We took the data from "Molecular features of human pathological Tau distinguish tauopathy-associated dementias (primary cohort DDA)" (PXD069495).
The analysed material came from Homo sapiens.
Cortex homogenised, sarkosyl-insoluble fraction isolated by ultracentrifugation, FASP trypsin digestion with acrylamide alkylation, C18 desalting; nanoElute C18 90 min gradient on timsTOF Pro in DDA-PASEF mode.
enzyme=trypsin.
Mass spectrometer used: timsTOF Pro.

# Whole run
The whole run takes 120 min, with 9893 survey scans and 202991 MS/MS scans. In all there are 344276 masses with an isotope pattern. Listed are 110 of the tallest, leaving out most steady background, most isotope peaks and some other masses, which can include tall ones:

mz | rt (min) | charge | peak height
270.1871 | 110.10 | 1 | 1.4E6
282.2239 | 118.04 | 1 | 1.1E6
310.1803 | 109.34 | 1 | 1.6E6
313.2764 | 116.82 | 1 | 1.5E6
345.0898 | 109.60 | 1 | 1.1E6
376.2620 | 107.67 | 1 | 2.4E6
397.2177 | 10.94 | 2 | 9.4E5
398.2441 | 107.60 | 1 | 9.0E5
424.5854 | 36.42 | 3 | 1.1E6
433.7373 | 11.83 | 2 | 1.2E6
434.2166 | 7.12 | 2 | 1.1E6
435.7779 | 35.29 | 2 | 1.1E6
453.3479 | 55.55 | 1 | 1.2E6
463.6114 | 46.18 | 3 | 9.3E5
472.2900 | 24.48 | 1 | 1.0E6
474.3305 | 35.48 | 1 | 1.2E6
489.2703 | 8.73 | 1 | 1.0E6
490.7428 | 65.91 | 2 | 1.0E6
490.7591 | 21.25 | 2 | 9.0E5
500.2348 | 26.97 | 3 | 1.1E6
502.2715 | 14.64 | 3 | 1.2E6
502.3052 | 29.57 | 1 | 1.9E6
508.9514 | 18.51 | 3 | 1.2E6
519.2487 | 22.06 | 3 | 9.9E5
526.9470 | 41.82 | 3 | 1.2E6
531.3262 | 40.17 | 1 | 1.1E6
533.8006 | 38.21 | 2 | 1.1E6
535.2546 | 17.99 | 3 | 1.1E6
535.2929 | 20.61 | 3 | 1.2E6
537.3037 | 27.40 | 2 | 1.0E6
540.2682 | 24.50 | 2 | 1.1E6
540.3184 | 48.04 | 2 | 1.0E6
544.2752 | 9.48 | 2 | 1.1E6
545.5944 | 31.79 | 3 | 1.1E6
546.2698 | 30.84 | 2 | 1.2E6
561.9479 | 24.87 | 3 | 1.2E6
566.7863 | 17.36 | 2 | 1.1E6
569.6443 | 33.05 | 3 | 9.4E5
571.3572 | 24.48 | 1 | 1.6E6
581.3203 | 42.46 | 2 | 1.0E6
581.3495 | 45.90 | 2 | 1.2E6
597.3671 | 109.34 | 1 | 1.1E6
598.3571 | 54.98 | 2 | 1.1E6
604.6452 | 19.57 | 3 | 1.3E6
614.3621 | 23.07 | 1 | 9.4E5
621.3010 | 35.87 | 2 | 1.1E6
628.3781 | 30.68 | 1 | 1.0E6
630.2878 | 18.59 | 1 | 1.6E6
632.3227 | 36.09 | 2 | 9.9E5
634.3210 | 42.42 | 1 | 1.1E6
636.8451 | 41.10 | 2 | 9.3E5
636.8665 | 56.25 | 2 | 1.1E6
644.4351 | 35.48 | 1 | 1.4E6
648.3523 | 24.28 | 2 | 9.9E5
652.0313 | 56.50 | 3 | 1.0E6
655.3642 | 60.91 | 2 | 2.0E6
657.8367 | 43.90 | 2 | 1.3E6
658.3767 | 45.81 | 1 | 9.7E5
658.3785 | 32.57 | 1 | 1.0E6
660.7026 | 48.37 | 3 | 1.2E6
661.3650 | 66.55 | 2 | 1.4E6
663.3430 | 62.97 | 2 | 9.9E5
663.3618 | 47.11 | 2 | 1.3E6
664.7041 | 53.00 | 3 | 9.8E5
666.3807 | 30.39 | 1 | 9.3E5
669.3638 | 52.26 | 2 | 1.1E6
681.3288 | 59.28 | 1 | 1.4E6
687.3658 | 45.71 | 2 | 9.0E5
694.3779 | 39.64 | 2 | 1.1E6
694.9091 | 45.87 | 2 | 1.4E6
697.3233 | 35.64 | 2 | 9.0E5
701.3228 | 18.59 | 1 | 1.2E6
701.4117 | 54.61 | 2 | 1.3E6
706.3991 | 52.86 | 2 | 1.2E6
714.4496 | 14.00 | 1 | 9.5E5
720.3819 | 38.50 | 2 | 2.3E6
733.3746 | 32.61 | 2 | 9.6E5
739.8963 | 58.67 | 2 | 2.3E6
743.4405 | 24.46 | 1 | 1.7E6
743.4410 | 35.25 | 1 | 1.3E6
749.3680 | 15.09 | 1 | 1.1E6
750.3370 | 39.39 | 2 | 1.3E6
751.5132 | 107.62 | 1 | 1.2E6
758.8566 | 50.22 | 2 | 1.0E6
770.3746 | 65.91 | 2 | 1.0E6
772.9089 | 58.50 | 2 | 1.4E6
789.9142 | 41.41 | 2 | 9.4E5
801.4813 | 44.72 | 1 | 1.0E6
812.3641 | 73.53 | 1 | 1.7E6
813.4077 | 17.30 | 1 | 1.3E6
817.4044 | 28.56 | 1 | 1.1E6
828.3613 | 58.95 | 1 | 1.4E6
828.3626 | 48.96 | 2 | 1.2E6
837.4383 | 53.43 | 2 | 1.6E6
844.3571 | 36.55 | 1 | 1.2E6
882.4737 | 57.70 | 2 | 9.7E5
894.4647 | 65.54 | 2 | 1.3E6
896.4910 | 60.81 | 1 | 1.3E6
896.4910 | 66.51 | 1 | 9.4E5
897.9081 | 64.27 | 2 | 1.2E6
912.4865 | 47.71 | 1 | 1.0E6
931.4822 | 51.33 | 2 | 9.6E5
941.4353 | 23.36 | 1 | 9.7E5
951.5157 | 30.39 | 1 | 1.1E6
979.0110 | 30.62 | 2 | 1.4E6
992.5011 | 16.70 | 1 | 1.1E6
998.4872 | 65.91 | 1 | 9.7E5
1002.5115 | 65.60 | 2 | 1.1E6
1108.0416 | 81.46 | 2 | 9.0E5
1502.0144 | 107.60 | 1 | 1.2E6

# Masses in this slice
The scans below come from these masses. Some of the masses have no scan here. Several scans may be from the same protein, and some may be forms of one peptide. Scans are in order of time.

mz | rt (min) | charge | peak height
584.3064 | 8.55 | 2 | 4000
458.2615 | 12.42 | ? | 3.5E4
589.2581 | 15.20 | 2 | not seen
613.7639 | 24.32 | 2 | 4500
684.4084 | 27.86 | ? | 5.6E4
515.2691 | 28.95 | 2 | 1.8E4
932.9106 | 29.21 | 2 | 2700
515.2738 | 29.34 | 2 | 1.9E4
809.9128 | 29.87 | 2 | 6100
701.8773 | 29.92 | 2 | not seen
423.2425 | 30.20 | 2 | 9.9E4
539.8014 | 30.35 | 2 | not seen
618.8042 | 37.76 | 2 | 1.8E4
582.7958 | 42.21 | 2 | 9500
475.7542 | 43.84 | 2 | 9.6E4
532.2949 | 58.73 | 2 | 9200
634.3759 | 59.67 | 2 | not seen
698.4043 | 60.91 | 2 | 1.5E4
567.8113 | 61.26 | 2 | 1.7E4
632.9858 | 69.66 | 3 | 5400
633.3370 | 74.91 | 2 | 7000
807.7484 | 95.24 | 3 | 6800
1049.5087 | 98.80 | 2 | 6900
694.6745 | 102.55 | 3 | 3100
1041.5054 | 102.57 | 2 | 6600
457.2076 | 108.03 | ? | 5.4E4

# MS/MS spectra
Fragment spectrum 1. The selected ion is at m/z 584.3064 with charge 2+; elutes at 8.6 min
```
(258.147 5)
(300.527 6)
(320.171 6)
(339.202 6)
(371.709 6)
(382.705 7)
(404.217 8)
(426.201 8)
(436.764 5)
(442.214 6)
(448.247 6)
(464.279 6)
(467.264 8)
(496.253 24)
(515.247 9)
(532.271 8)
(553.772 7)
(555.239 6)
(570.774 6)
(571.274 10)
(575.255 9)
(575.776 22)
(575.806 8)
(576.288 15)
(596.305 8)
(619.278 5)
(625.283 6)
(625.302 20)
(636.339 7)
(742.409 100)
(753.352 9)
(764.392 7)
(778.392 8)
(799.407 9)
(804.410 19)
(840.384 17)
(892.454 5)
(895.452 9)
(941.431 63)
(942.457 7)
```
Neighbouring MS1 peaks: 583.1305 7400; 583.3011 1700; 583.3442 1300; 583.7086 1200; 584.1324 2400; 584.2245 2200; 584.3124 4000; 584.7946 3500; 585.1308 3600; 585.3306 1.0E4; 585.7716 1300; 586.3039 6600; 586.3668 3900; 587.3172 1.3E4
Hits:
1. (pyro)-EEGKPLQQEK, 30%
Source protein: Neurofilament medium polypeptide (NEFM, P07197), if the peptide is right
Interpreted peaks: 404.217 (y3) | 532.271 (y4) | 742.409 (y6) | 371.709 (y6 2+) | 426.201 (b4) | 636.339 (b6) | 764.392 (b7) | 382.705 (b7 2+) | 892.454 (b8) | 258.147 (y2-H2O) | 515.247 (y4-NH3) | 339.202 (internal PLQ) | 467.264 (internal PLQQ) | 596.305 (internal PLQQE)

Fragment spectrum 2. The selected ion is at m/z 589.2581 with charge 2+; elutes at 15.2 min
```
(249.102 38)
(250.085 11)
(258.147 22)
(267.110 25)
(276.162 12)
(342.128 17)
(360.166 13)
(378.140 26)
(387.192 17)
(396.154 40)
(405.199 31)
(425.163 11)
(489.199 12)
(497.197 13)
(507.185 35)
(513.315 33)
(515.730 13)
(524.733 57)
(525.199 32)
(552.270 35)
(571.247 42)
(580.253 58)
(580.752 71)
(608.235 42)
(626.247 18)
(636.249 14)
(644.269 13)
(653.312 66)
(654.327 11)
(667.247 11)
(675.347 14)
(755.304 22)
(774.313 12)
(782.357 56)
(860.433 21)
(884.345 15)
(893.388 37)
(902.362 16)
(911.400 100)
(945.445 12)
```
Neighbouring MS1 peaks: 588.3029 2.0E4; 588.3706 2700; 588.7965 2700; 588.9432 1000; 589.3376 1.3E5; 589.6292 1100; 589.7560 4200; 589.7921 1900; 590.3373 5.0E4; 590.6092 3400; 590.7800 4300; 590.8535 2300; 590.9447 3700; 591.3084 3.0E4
Hits:
1. EHEETFEEK, 99%
Source protein: Neurofilament medium polypeptide (NEFM, P07197)
Interpreted peaks: 405.199 (y3) | 552.270 (y4) | 653.312 (y5) | 782.357 (y6) | 911.400 (y7) | 524.733 (y8 2+) | 267.110 (b2) | 396.154 (b3) | 525.199 (b4) | 626.247 (b5) | 902.362 (b7) | 258.147 (y2-H2O) | 387.192 (y3-H2O) | 893.388 (y7-H2O) | 515.730 (y8-H2O 2+) | 249.102 (b2-H2O) | 378.140 (b3-H2O) | 507.185 (b4-H2O) | 608.235 (b5-H2O) | 755.304 (b6-H2O) | 884.345 (b7-H2O) | 497.197 (a4) | 580.253 (precursor-H2O 2+) | 580.752 (precursor-NH3 2+)

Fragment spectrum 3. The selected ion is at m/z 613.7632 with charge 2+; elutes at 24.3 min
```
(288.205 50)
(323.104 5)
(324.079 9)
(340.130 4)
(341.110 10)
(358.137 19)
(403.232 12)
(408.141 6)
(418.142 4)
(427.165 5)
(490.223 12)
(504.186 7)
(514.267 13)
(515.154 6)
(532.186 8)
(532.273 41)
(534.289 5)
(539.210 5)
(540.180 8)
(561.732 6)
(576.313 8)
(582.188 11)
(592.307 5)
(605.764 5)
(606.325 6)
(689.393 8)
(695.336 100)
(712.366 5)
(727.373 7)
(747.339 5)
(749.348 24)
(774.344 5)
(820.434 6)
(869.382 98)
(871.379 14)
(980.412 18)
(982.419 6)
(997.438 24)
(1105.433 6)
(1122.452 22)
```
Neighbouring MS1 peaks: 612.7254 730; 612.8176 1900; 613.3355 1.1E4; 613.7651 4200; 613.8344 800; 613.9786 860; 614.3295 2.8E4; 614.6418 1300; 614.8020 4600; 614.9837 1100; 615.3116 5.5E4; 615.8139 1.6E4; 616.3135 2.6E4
Hits:
1. NDQC(pam)YEDIR, 99%
Source protein: Coronin-1B (CORO1B, Q9BR76)
Interpreted peaks: 288.205 (y2) | 403.232 (y3) | 532.273 (y4) | 695.336 (y5) | 869.382 (y6) | 997.438 (y7) | 358.137 (b3) | 532.186 (b4) | 514.267 (y4-H2O) | 980.412 (y7-NH3) | 490.223 (y7-H2O 2+) | 340.130 (b3-H2O) | 341.110 (b3-NH3) | 515.154 (b4-NH3) | 504.186 (a4) | 408.141 (internal YED) | 418.142 (internal DQC(pam)) | 582.188 (internal C(pam)YED)

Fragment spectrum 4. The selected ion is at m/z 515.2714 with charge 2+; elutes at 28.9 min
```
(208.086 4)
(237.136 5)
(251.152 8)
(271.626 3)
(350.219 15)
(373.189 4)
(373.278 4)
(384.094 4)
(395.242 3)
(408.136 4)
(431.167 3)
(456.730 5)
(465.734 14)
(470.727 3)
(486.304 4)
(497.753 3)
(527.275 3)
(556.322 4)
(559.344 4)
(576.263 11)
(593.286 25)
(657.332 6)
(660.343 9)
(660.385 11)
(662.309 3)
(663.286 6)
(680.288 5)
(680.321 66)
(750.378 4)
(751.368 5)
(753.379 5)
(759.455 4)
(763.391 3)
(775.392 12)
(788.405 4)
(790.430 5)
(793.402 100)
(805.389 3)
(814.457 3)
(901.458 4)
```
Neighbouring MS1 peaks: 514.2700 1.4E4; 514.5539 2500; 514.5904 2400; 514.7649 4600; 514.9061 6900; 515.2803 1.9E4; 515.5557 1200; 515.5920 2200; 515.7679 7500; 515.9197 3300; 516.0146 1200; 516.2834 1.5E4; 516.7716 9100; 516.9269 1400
Hits:
1. VHLSPC(pam)FR, 99%
Source protein: Small ribosomal subunit protein uS17 (RPS11, P62280)
Interpreted peaks: 593.286 (y4) | 680.321 (y5) | 793.402 (y6) | 465.734 (y7 2+) | 237.136 (b2) | 350.219 (b3) | 576.263 (y4-NH3) | 662.309 (y5-H2O) | 663.286 (y5-NH3) | 775.392 (y6-H2O) | 456.730 (y7-H2O 2+) | 251.152 (internal HL)

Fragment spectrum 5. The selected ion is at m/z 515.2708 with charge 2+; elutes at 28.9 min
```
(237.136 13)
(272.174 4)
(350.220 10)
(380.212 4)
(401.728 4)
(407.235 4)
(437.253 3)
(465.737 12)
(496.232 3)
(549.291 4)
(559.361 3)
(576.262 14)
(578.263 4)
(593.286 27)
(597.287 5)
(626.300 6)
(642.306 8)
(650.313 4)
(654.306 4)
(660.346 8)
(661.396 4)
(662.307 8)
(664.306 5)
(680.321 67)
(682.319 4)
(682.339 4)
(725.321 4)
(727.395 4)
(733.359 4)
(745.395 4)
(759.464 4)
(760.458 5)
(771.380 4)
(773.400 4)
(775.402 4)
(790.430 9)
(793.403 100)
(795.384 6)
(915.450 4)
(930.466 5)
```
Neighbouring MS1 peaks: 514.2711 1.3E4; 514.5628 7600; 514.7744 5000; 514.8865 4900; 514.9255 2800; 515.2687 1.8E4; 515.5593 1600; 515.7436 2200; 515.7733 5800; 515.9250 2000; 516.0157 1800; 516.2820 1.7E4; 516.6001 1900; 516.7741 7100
The same precursor as scan 4 and at about the same time. Recurring here: that scan's b2, b3, y4, y5, y6 and y7 2+.
Hits:
1. VHLSPC(pam)FR, 99%
Source protein: Small ribosomal subunit protein uS17 (RPS11, P62280)
Interpreted peaks: 496.232 (y3) | 593.286 (y4) | 680.321 (y5) | 793.403 (y6) | 930.466 (y7) | 465.737 (y7 2+) | 237.136 (b2) | 350.220 (b3) | 437.253 (b4) | 576.262 (y4-NH3) | 662.307 (y5-H2O) | 775.402 (y6-H2O)

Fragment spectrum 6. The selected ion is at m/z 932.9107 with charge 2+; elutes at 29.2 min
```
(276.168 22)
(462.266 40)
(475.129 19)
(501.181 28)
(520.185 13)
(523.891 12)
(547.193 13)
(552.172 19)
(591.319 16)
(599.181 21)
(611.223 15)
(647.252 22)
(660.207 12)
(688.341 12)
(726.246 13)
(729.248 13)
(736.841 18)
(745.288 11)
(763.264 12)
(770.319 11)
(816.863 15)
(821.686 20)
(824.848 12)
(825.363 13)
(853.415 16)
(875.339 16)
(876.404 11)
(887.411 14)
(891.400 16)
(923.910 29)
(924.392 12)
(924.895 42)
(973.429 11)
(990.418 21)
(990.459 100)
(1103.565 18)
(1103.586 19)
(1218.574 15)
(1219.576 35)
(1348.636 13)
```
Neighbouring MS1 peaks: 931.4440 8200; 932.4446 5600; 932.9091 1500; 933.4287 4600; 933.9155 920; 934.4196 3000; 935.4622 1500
Hits:
1. SQGDMQDLNGNNQ(deam)SVTR, 45%
2. SQGDMQDLNGN(deam)NQSVTR, 25%
3. SQGDMQDLNGNN(deam)QSVTR, 15%
The fragments leave the site open.
Source protein: Signal transducer and activator of transcription 3 (STAT3, P40763)
Interpreted peaks under the best match: 276.168 (y2) | 462.266 (y4) | 591.319 (y5) | 876.404 (y8) | 990.459 (y9) | 1103.565 (y10) | 1218.574 (y11) | 825.363 (y15 2+) | 647.252 (b6) | 973.429 (y9-NH3) | 816.863 (y15-NH3 2+) | 501.181 (b5-H2O) | 923.910 (precursor-H2O 2+) | 924.392 (precursor-NH3 2+)

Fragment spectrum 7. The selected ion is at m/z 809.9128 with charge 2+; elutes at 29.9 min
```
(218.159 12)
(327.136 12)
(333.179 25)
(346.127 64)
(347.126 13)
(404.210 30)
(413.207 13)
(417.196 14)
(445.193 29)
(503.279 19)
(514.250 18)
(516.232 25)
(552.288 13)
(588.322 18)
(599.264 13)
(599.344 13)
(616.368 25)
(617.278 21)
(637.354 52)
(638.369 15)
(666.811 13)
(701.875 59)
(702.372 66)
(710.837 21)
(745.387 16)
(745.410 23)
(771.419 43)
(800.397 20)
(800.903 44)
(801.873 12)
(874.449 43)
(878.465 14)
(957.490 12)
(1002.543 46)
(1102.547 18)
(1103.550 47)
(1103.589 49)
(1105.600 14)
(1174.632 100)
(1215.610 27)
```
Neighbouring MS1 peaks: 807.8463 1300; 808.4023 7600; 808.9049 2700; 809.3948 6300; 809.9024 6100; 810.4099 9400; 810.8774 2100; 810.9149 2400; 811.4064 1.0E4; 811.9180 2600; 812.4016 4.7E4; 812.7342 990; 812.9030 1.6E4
Hits:
1. SEEVATKEELVADAK, 99%
Source protein: Neurofilament medium polypeptide (NEFM, P07197)
Interpreted peaks: 333.179 (y3) | 404.210 (y4) | 503.279 (y5) | 616.368 (y6) | 745.410 (y7) | 874.449 (y8) | 1002.543 (y9) | 1103.589 (y10) | 1174.632 (y11) | 637.354 (y12 2+) | 701.875 (y13 2+) | 346.127 (b3) | 445.193 (b4) | 516.232 (b5) | 617.278 (b6) | 745.387 (b7) | 1215.610 (b11) | 599.344 (y6-NH3) | 599.264 (b6-H2O) | 417.196 (a4) | 800.903 (precursor-H2O 2+) | 702.372 (y13 2+ isotope)

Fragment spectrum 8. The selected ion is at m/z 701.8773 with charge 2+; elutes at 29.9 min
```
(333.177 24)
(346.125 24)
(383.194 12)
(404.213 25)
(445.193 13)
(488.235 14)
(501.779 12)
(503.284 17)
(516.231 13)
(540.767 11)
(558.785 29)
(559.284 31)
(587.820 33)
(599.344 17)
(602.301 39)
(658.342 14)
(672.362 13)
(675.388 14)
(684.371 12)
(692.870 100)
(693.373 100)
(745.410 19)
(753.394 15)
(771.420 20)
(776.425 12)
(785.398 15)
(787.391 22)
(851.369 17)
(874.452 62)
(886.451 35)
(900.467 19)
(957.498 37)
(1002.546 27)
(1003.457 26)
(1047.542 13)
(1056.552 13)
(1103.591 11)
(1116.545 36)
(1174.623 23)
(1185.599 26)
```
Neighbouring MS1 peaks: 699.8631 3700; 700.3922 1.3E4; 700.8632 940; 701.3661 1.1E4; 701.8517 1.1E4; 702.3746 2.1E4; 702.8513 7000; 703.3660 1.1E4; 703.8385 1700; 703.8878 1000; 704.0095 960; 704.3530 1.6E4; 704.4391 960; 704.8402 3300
Relative to scan 7, this peptide measures about 216.07 Da lighter. Shared peaks include scan 7's y3, y4, y5, y7, y8, y9, y10 and y11.
Hits:
1. EVATKEELVADAK, 99%
Source protein: Neurofilament medium polypeptide (NEFM, P07197)
Interpreted peaks: 333.177 (y3) | 404.213 (y4) | 503.284 (y5) | 745.410 (y7) | 874.452 (y8) | 1002.546 (y9) | 501.779 (y9 2+) | 1103.591 (y10) | 1174.623 (y11) | 587.820 (y11 2+) | 658.342 (b6) | 787.391 (b7) | 900.467 (b8) | 1185.599 (b11) | 599.344 (y6-NH3) | 383.194 (b4-H2O) | 692.870 (precursor-H2O 2+) | 488.235 (internal TKEE) | 693.373 (precursor-H2O 2+ isotope)

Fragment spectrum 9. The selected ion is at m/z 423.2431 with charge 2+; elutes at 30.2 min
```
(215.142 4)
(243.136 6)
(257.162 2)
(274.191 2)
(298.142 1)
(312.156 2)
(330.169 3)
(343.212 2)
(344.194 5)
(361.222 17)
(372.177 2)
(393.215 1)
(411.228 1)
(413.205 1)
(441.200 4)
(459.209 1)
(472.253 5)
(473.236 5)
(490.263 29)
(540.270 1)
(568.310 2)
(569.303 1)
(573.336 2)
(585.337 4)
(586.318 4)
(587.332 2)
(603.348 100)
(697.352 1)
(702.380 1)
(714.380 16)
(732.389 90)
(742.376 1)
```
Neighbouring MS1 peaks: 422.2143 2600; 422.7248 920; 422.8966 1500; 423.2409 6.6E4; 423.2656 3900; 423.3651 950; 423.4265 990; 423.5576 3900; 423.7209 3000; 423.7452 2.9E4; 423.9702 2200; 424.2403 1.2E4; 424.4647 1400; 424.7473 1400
Hits:
1. IELESVR, 99%
Source protein: Neurofilament medium polypeptide (NEFM, P07197)
Interpreted peaks: 274.191 (y2) | 361.222 (y3) | 490.263 (y4) | 603.348 (y5) | 732.389 (y6) | 243.136 (b2) | 257.162 (y2-NH3) | 343.212 (y3-H2O) | 344.194 (y3-NH3) | 472.253 (y4-H2O) | 473.236 (y4-NH3) | 585.337 (y5-H2O) | 586.318 (y5-NH3) | 714.380 (y6-H2O) | 215.142 (a2) | 312.156 (internal LES-H2O) | 330.169 (internal LES) | 372.177 (internal ELE) | 459.209 (internal ELES)

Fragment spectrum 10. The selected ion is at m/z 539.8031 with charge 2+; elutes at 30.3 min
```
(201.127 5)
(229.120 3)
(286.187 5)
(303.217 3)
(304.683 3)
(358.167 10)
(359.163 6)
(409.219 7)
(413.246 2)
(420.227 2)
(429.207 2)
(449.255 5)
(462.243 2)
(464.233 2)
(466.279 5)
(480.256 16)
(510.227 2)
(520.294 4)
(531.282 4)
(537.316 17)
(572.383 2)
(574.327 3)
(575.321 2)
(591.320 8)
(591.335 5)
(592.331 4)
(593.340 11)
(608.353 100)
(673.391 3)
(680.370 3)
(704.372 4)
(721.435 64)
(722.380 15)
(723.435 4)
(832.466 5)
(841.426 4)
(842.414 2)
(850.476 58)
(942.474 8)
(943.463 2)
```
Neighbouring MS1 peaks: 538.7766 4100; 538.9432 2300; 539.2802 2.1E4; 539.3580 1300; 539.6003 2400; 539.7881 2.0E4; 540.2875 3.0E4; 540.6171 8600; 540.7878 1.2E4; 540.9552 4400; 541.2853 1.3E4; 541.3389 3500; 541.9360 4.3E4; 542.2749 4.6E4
Hits:
1. DIEIAAYRK, 99%
Source protein: Neurofilament medium polypeptide (NEFM, P07197) (or a close relative)
Interpreted peaks: 303.217 (y2) | 466.279 (y3) | 537.316 (y4) | 608.353 (y5) | 304.683 (y5 2+) | 721.435 (y6) | 850.476 (y7) | 229.120 (b2) | 358.167 (b3) | 286.187 (y2-NH3) | 449.255 (y3-NH3) | 520.294 (y4-NH3) | 591.320 (y5-NH3) | 832.466 (y7-H2O) | 201.127 (a2) | 531.282 (precursor-NH3 2+)

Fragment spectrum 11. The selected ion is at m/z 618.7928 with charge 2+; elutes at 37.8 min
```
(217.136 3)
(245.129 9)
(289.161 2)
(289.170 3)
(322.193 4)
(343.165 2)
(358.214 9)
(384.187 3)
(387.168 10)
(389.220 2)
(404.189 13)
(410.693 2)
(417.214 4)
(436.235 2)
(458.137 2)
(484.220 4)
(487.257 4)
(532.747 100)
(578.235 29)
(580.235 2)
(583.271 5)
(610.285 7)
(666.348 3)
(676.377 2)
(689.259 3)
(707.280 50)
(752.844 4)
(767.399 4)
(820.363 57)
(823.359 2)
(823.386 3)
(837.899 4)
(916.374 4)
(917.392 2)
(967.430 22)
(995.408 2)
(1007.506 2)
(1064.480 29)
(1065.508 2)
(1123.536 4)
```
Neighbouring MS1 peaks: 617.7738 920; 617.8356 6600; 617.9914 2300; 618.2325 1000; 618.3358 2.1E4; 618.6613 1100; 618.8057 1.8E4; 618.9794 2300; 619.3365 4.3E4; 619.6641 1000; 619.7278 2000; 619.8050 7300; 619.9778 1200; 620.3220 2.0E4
Hits:
1. ATPFIEC(pam)N(deam)GGR, 98%
Source protein: Collagen alpha-2(IV) chain (COL4A2, P08572)
Interpreted peaks: 289.161 (y3) | 404.189 (y4) | 578.235 (y5) | 707.280 (y6) | 820.363 (y7) | 967.430 (y8) | 484.220 (y8 2+) | 1064.480 (y9) | 532.747 (y9 2+) | 583.271 (y10 2+) | 417.214 (b4) | 387.168 (y4-NH3) | 389.220 (a4) | 217.136 (internal PF-CO) | 245.129 (internal PF) | 358.214 (internal PFI) | 487.257 (internal PFIE)

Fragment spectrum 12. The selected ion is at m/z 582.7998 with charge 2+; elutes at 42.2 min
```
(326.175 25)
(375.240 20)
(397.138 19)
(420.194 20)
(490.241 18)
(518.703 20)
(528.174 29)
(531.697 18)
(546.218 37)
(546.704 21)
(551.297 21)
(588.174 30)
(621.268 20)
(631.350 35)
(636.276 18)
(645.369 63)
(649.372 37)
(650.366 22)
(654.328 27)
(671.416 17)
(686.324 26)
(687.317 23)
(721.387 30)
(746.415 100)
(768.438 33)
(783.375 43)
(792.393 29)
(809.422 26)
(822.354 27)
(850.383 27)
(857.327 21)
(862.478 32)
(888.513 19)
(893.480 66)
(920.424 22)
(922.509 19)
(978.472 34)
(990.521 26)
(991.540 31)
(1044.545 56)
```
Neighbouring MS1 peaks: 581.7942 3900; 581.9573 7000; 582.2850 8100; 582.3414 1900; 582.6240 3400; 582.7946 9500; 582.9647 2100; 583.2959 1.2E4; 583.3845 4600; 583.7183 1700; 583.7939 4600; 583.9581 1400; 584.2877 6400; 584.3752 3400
Hits:
1. C(pam)PFTGNVSIR, 99%
Source protein: Small ribosomal subunit protein uS17 (RPS11, P62280)
Interpreted peaks: 375.240 (y3) | 645.369 (y6) | 746.415 (y7) | 893.480 (y8) | 990.521 (y9)

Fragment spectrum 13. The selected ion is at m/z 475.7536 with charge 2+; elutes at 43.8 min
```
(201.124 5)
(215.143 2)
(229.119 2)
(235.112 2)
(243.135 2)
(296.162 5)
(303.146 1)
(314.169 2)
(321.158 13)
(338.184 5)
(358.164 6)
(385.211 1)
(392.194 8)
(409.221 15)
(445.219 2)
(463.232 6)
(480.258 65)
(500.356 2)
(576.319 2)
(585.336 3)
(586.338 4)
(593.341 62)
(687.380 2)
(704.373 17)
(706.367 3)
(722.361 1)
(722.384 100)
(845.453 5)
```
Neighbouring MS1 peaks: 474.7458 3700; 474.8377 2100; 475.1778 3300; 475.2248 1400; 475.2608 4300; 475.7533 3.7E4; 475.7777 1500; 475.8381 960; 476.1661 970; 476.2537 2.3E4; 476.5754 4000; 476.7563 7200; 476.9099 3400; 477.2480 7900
Relative to scan 10, the neutral mass is about 128.10 Da lighter. Recurring here: scan 10's b2 and b3. Shifted by that mass: that scan's y3 to 338.184 (y2 here), y4 to 409.221 (y3 here), y5 to 480.258 (y4 here), y6 to 593.341 (y5 here), y7 to 722.384 (y6 here).
Hits:
1. DIEIAAYR, 99%
Source protein: Neurofilament medium polypeptide (NEFM, P07197) (or a close relative)
Interpreted peaks: 338.184 (y2) | 409.221 (y3) | 480.258 (y4) | 593.341 (y5) | 722.384 (y6) | 229.119 (b2) | 358.164 (b3) | 321.158 (y2-NH3) | 392.194 (y3-NH3) | 463.232 (y4-NH3) | 576.319 (y5-NH3) | 704.373 (y6-H2O) | 201.124 (a2) | 243.135 (internal IE) | 296.162 (internal EIA-H2O) | 314.169 (internal EIA) | 385.211 (internal EIAA)

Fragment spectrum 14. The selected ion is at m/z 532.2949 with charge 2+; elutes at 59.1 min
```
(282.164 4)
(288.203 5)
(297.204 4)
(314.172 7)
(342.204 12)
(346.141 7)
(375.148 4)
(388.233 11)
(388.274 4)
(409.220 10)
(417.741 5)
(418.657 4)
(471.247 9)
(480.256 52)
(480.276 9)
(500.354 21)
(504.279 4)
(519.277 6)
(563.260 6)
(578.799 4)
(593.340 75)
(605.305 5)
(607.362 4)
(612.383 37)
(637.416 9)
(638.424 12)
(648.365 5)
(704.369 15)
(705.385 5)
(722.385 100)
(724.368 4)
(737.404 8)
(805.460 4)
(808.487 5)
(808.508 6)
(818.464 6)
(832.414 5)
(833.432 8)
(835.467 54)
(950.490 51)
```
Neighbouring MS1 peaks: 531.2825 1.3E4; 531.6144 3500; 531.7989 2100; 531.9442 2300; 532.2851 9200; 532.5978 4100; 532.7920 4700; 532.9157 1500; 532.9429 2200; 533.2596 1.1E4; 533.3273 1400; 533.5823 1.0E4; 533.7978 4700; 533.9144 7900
Relative to scan 13, this peptide measures about 113.08 Da heavier. Shared peaks include that scan's y3, y4, y5 and y6. Shifted by that mass: that scan's b2 to 342.204 (b3 here), b3 to 471.247 (b4 here).
Hits:
1. LDIEIAAYR, 99%
Source protein: Neurofilament medium polypeptide (NEFM, P07197) (or a close relative)
Interpreted peaks: 409.220 (y3) | 480.256 (y4) | 593.340 (y5) | 722.385 (y6) | 835.467 (y7) | 950.490 (y8) | 342.204 (b3) | 471.247 (b4) | 704.369 (y6-H2O) | 314.172 (internal EIA)

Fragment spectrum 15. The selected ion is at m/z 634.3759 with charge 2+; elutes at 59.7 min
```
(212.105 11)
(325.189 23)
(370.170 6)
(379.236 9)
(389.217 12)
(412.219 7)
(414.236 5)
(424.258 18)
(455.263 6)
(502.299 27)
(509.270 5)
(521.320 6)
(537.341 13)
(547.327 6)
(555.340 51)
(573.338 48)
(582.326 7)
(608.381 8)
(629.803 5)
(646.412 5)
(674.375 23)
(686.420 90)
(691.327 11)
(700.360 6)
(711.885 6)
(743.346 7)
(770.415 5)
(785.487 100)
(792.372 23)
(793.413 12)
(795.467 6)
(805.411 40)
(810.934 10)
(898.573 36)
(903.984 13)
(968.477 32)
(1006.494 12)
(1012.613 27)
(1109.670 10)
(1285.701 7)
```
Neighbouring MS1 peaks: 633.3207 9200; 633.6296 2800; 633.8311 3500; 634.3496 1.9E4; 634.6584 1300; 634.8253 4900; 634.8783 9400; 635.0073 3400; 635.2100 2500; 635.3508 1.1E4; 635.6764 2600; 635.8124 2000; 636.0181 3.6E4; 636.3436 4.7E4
Hits:
1. ASPNIVIALAGNK, 99%
Source protein: Ras-related protein Rab-5C (RAB5C, P51148)
Interpreted peaks: 389.217 (y4) | 502.299 (y5) | 573.338 (y6) | 686.420 (y7) | 785.487 (y8) | 898.573 (y9) | 1012.613 (y10) | 1109.670 (y11) | 555.340 (y11 2+) | 370.170 (b4) | 582.326 (b6) | 212.105 (internal PN) | 325.189 (internal PNI) | 412.219 (internal SPNI) | 424.258 (internal PNIV) | 537.341 (internal PNIVI) | 608.381 (internal PNIVIA)

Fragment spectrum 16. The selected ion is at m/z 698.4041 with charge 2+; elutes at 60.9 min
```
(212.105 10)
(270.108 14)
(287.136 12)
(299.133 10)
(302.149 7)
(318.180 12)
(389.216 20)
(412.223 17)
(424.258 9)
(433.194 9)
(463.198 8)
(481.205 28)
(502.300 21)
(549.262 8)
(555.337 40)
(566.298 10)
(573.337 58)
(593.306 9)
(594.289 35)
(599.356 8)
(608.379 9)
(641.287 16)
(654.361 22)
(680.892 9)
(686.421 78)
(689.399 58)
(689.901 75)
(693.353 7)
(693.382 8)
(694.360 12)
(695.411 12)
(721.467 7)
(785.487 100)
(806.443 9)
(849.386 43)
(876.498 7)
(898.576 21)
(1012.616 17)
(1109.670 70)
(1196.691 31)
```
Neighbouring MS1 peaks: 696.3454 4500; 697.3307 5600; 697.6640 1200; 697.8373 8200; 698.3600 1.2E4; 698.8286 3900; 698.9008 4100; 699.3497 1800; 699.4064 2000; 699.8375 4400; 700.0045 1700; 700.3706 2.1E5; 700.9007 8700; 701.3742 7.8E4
Relative to scan 15, the neutral mass is about 128.06 Da heavier. The peaks in common include scan 15's y5, y6, y7, y8, y9, y10, y11 and y11 2+.
Hits:
1. QASPNIVIALAGNK, 99%
Source protein: Ras-related protein Rab-5C (RAB5C, P51148)
Interpreted peaks: 318.180 (y3) | 389.216 (y4) | 502.300 (y5) | 573.337 (y6) | 686.421 (y7) | 785.487 (y8) | 898.576 (y9) | 1012.616 (y10) | 1109.670 (y11) | 555.337 (y11 2+) | 1196.691 (y12) | 287.136 (b3) | 270.108 (b3-NH3) | 481.205 (b5-NH3) | 593.306 (b6-H2O) | 594.289 (b6-NH3) | 693.353 (b7-NH3) | 806.443 (b8-NH3) | 876.498 (b9-H2O) | 689.399 (precursor-H2O 2+) | 212.105 (internal PN) | 412.223 (internal SPNI) | 424.258 (internal PNIV) | 608.379 (internal PNIVIA) | 689.901 (precursor-H2O 2+ isotope)

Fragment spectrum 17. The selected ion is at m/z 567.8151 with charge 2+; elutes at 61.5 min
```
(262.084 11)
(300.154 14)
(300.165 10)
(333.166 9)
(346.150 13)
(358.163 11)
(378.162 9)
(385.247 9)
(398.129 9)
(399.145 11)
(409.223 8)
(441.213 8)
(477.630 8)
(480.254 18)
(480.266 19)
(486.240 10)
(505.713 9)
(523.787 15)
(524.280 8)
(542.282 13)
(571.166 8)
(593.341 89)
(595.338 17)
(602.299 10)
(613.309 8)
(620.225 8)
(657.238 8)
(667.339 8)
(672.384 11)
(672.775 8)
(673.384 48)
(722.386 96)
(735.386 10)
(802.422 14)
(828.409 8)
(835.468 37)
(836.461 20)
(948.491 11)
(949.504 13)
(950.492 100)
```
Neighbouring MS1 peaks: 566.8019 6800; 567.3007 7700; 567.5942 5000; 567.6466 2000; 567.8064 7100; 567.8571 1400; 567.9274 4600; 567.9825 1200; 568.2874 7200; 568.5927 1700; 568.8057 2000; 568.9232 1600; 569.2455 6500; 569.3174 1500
Compared with scan 14, this peptide measures about 71.04 Da heavier. Shared peaks include scan 14's y3, y4, y5, y6, y7 and y8. Shifted by that mass: that scan's b4 to 542.282 (b5 here).
Hits:
1. ALDIEIAAYR, 99%
Source protein: Neurofilament medium polypeptide (NEFM, P07197) (or a close relative)
Interpreted peaks: 409.223 (y3) | 480.254 (y4) | 593.341 (y5) | 722.386 (y6) | 835.468 (y7) | 950.492 (y8) | 300.154 (b3) | 542.282 (b5) | 523.787 (y9-NH3 2+) | 524.280 (b5-H2O) | 358.163 (internal DIE)

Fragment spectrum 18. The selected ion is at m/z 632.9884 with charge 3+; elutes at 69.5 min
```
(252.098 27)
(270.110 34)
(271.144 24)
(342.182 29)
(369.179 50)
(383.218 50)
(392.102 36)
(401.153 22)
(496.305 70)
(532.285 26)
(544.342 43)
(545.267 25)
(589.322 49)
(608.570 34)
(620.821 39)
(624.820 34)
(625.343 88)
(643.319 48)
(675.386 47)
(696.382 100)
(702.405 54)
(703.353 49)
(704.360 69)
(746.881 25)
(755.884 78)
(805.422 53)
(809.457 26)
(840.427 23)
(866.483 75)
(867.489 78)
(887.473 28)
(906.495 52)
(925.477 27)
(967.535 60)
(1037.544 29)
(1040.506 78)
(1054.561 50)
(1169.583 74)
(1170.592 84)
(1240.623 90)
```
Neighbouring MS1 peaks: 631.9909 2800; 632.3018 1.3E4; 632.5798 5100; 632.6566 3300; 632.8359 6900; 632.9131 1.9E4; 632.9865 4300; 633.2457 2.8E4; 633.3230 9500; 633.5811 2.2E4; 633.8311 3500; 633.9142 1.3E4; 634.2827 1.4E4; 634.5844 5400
Hits:
1. (ac)-ASSVGNVADSTGLAELAHR, 99%
Source protein: Isoform 1 of UDP-N-acetylglucosamine--peptide N-acetylglucosaminyltransferase 110 kDa subunit (OGT, O15294-3)
Interpreted peaks: 383.218 (y3) | 496.305 (y4) | 625.343 (y5) | 696.382 (y6) | 809.457 (y7) | 866.483 (y8) | 967.535 (y9) | 1054.561 (y10) | 1169.583 (y11) | 1240.623 (y12) | 620.821 (y12 2+) | 755.884 (y15 2+) | 805.422 (y16 2+) | 1037.544 (y10-NH3) | 746.881 (y15-H2O 2+) | 840.427 (y17-NH3 2+) | 270.110 (b3-H2O) | 369.179 (b4-H2O) | 867.489 (y8 isotope) | 1170.592 (y11 isotope)

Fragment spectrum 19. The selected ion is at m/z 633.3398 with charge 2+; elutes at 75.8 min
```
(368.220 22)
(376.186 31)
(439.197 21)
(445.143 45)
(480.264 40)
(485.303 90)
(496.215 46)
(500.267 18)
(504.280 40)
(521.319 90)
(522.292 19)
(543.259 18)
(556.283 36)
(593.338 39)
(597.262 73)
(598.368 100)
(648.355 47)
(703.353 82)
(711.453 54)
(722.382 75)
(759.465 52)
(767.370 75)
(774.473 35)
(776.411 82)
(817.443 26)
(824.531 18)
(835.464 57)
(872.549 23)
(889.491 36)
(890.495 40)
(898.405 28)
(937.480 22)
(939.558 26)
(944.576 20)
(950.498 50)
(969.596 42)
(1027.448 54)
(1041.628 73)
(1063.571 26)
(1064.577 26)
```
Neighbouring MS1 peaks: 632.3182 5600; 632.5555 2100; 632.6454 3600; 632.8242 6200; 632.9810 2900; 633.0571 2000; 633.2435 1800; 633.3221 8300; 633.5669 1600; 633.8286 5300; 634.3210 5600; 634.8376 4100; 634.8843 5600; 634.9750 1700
Against scan 17, this peptide measures about 131.05 Da heavier. Recurring here: scan 17's y4, y5, y6, y7 and y8.
Hits:
1. MALDIEIAAYR, 99%
Source protein: Neurofilament medium polypeptide (NEFM, P07197) (or a close relative)
Interpreted peaks: 480.264 (y4) | 593.338 (y5) | 722.382 (y6) | 835.464 (y7) | 950.498 (y8) | 1063.571 (y9) | 817.443 (y7-H2O) | 1064.577 (y9 isotope)

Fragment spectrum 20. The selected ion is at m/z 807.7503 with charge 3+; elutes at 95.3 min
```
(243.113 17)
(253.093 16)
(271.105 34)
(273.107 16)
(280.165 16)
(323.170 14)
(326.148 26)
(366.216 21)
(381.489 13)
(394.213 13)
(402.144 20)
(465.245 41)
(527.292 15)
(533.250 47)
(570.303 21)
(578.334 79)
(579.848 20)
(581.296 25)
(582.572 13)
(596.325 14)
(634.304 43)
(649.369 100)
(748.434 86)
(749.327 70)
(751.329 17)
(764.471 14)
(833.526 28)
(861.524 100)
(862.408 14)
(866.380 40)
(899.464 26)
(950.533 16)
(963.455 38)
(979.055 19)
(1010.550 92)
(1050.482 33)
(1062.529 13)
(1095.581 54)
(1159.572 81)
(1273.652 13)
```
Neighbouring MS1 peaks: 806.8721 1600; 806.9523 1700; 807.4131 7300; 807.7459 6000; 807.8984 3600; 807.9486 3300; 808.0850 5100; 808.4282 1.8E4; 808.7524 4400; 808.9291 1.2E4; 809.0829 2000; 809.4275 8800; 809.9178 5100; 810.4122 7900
Hits: no confident match

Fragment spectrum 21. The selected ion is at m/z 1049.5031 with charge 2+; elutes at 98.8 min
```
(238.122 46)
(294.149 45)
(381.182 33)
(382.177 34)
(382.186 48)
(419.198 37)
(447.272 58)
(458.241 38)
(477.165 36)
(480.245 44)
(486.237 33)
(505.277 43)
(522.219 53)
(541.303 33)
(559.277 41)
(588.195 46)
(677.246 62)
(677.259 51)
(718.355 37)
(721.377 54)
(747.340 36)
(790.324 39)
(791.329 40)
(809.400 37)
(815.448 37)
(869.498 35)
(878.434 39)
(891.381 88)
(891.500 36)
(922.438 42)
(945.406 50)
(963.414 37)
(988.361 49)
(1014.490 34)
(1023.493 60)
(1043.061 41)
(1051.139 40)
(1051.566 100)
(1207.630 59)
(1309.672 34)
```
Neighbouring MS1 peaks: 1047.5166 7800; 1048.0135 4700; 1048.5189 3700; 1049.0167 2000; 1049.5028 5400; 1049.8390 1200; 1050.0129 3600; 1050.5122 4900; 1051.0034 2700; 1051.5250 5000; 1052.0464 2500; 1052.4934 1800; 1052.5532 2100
Hits:
1. SEMEEALTAITEELAVSM(ox)K, 99%
Source protein: Neurofilament medium polypeptide (NEFM, P07197)
Interpreted peaks: 294.149 (y2) | 381.182 (y3) | 480.245 (y4) | 922.438 (y8) | 1023.493 (y9) | 1207.630 (y11) | 477.165 (b4) | 677.246 (b6) | 790.324 (b7) | 891.381 (b8) | 588.195 (b5-H2O) | 791.329 (b7 isotope)

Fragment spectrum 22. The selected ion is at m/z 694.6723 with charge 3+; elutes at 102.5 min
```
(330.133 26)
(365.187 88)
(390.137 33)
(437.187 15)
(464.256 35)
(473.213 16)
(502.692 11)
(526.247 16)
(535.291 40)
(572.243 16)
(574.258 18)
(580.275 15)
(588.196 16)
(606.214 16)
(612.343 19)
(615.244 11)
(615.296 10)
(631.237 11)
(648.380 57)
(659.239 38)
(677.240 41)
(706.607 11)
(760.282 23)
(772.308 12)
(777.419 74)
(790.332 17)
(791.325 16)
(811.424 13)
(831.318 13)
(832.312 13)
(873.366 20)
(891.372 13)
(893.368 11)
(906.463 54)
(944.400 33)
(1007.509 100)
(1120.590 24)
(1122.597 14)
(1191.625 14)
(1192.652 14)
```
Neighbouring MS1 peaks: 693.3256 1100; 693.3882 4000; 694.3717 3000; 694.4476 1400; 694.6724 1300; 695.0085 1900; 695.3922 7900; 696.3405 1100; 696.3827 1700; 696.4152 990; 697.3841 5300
Relative to scan 21, this peptide measures about 16.00 Da lighter. Recurring here: that scan's b6, b7 and b8. Moved by the same mass: scan 21's y3 to 365.187, y4 to 464.256, y8 to 906.463, y9 to 1007.509, y11 to 1191.625.
Hits:
1. SEMEEALTAITEELAVSMK, 99%
Source protein: Neurofilament medium polypeptide (NEFM, P07197)
Interpreted peaks: 365.187 (y3) | 464.256 (y4) | 535.291 (y5) | 648.380 (y6) | 777.419 (y7) | 906.463 (y8) | 1007.509 (y9) | 1120.590 (y10) | 1191.625 (y11) | 606.214 (b5) | 677.240 (b6) | 790.332 (b7) | 891.372 (b8) | 588.196 (b5-H2O) | 659.239 (b6-H2O) | 772.308 (b7-H2O) | 873.366 (b8-H2O) | 944.400 (b9-H2O) | 330.133 (internal EEA)

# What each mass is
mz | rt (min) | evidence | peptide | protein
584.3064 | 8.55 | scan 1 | (pyro)-EEGKPLQQEK (only a guess) | NEFM, if the peptide is right
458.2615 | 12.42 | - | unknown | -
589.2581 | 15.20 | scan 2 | EHEETFEEK | NEFM
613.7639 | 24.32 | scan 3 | NDQC(pam)YEDIR | CORO1B
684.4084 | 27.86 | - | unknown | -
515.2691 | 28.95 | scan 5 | VHLSPC(pam)FR | RPS11
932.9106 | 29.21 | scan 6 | SQGDMQDLNGNNQ(deam)SVTR (site uncertain) | STAT3
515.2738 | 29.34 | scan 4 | VHLSPC(pam)FR | RPS11
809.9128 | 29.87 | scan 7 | SEEVATKEELVADAK | NEFM
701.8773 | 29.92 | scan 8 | EVATKEELVADAK | NEFM
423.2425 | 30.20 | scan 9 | IELESVR | NEFM
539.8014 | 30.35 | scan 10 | DIEIAAYRK | NEFM (or a close relative)
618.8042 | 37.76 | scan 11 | ATPFIEC(pam)N(deam)GGR | COL4A2
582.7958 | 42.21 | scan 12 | C(pam)PFTGNVSIR | RPS11
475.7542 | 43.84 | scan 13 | DIEIAAYR | NEFM (or a close relative)
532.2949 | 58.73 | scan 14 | LDIEIAAYR | NEFM (or a close relative)
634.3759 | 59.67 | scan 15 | ASPNIVIALAGNK | RAB5C
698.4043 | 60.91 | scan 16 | QASPNIVIALAGNK | RAB5C
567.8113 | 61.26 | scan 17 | ALDIEIAAYR | NEFM (or a close relative)
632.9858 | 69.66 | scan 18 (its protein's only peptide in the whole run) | (ac)-ASSVGNVADSTGLAELAHR | OGT (rests on one peptide)
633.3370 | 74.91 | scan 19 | MALDIEIAAYR | NEFM (or a close relative)
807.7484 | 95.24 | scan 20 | unknown | -
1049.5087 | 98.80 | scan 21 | SEMEEALTAITEELAVSM(ox)K | NEFM
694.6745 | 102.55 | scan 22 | SEMEEALTAITEELAVSMK | NEFM
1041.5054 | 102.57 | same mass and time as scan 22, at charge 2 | SEMEEALTAITEELAVSMK | NEFM
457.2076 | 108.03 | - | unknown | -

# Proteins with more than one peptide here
- Scans 2, 7, 8, 9, 10, 13, 14, 17, 19, 21 and 22: 10 peptides of Neurofilament medium polypeptide (NEFM, P07197). These scans cover residues 329-335, 392-403, 467-485, 592-606 and 885-893 of its 916 residues. 5 of the peptides could also come from a close relative. Scan 1 may belong here too.
- Scans 4, 5 and 12: 2 peptides of Small ribosomal subunit protein uS17 (RPS11, P62280). These scans cover residues 60-69 and 111-118 of its 158 residues.
- Scans 15 and 16: 2 peptides of Ras-related protein Rab-5C (RAB5C, P51148). These scans cover residues 122-135 of its 216 residues.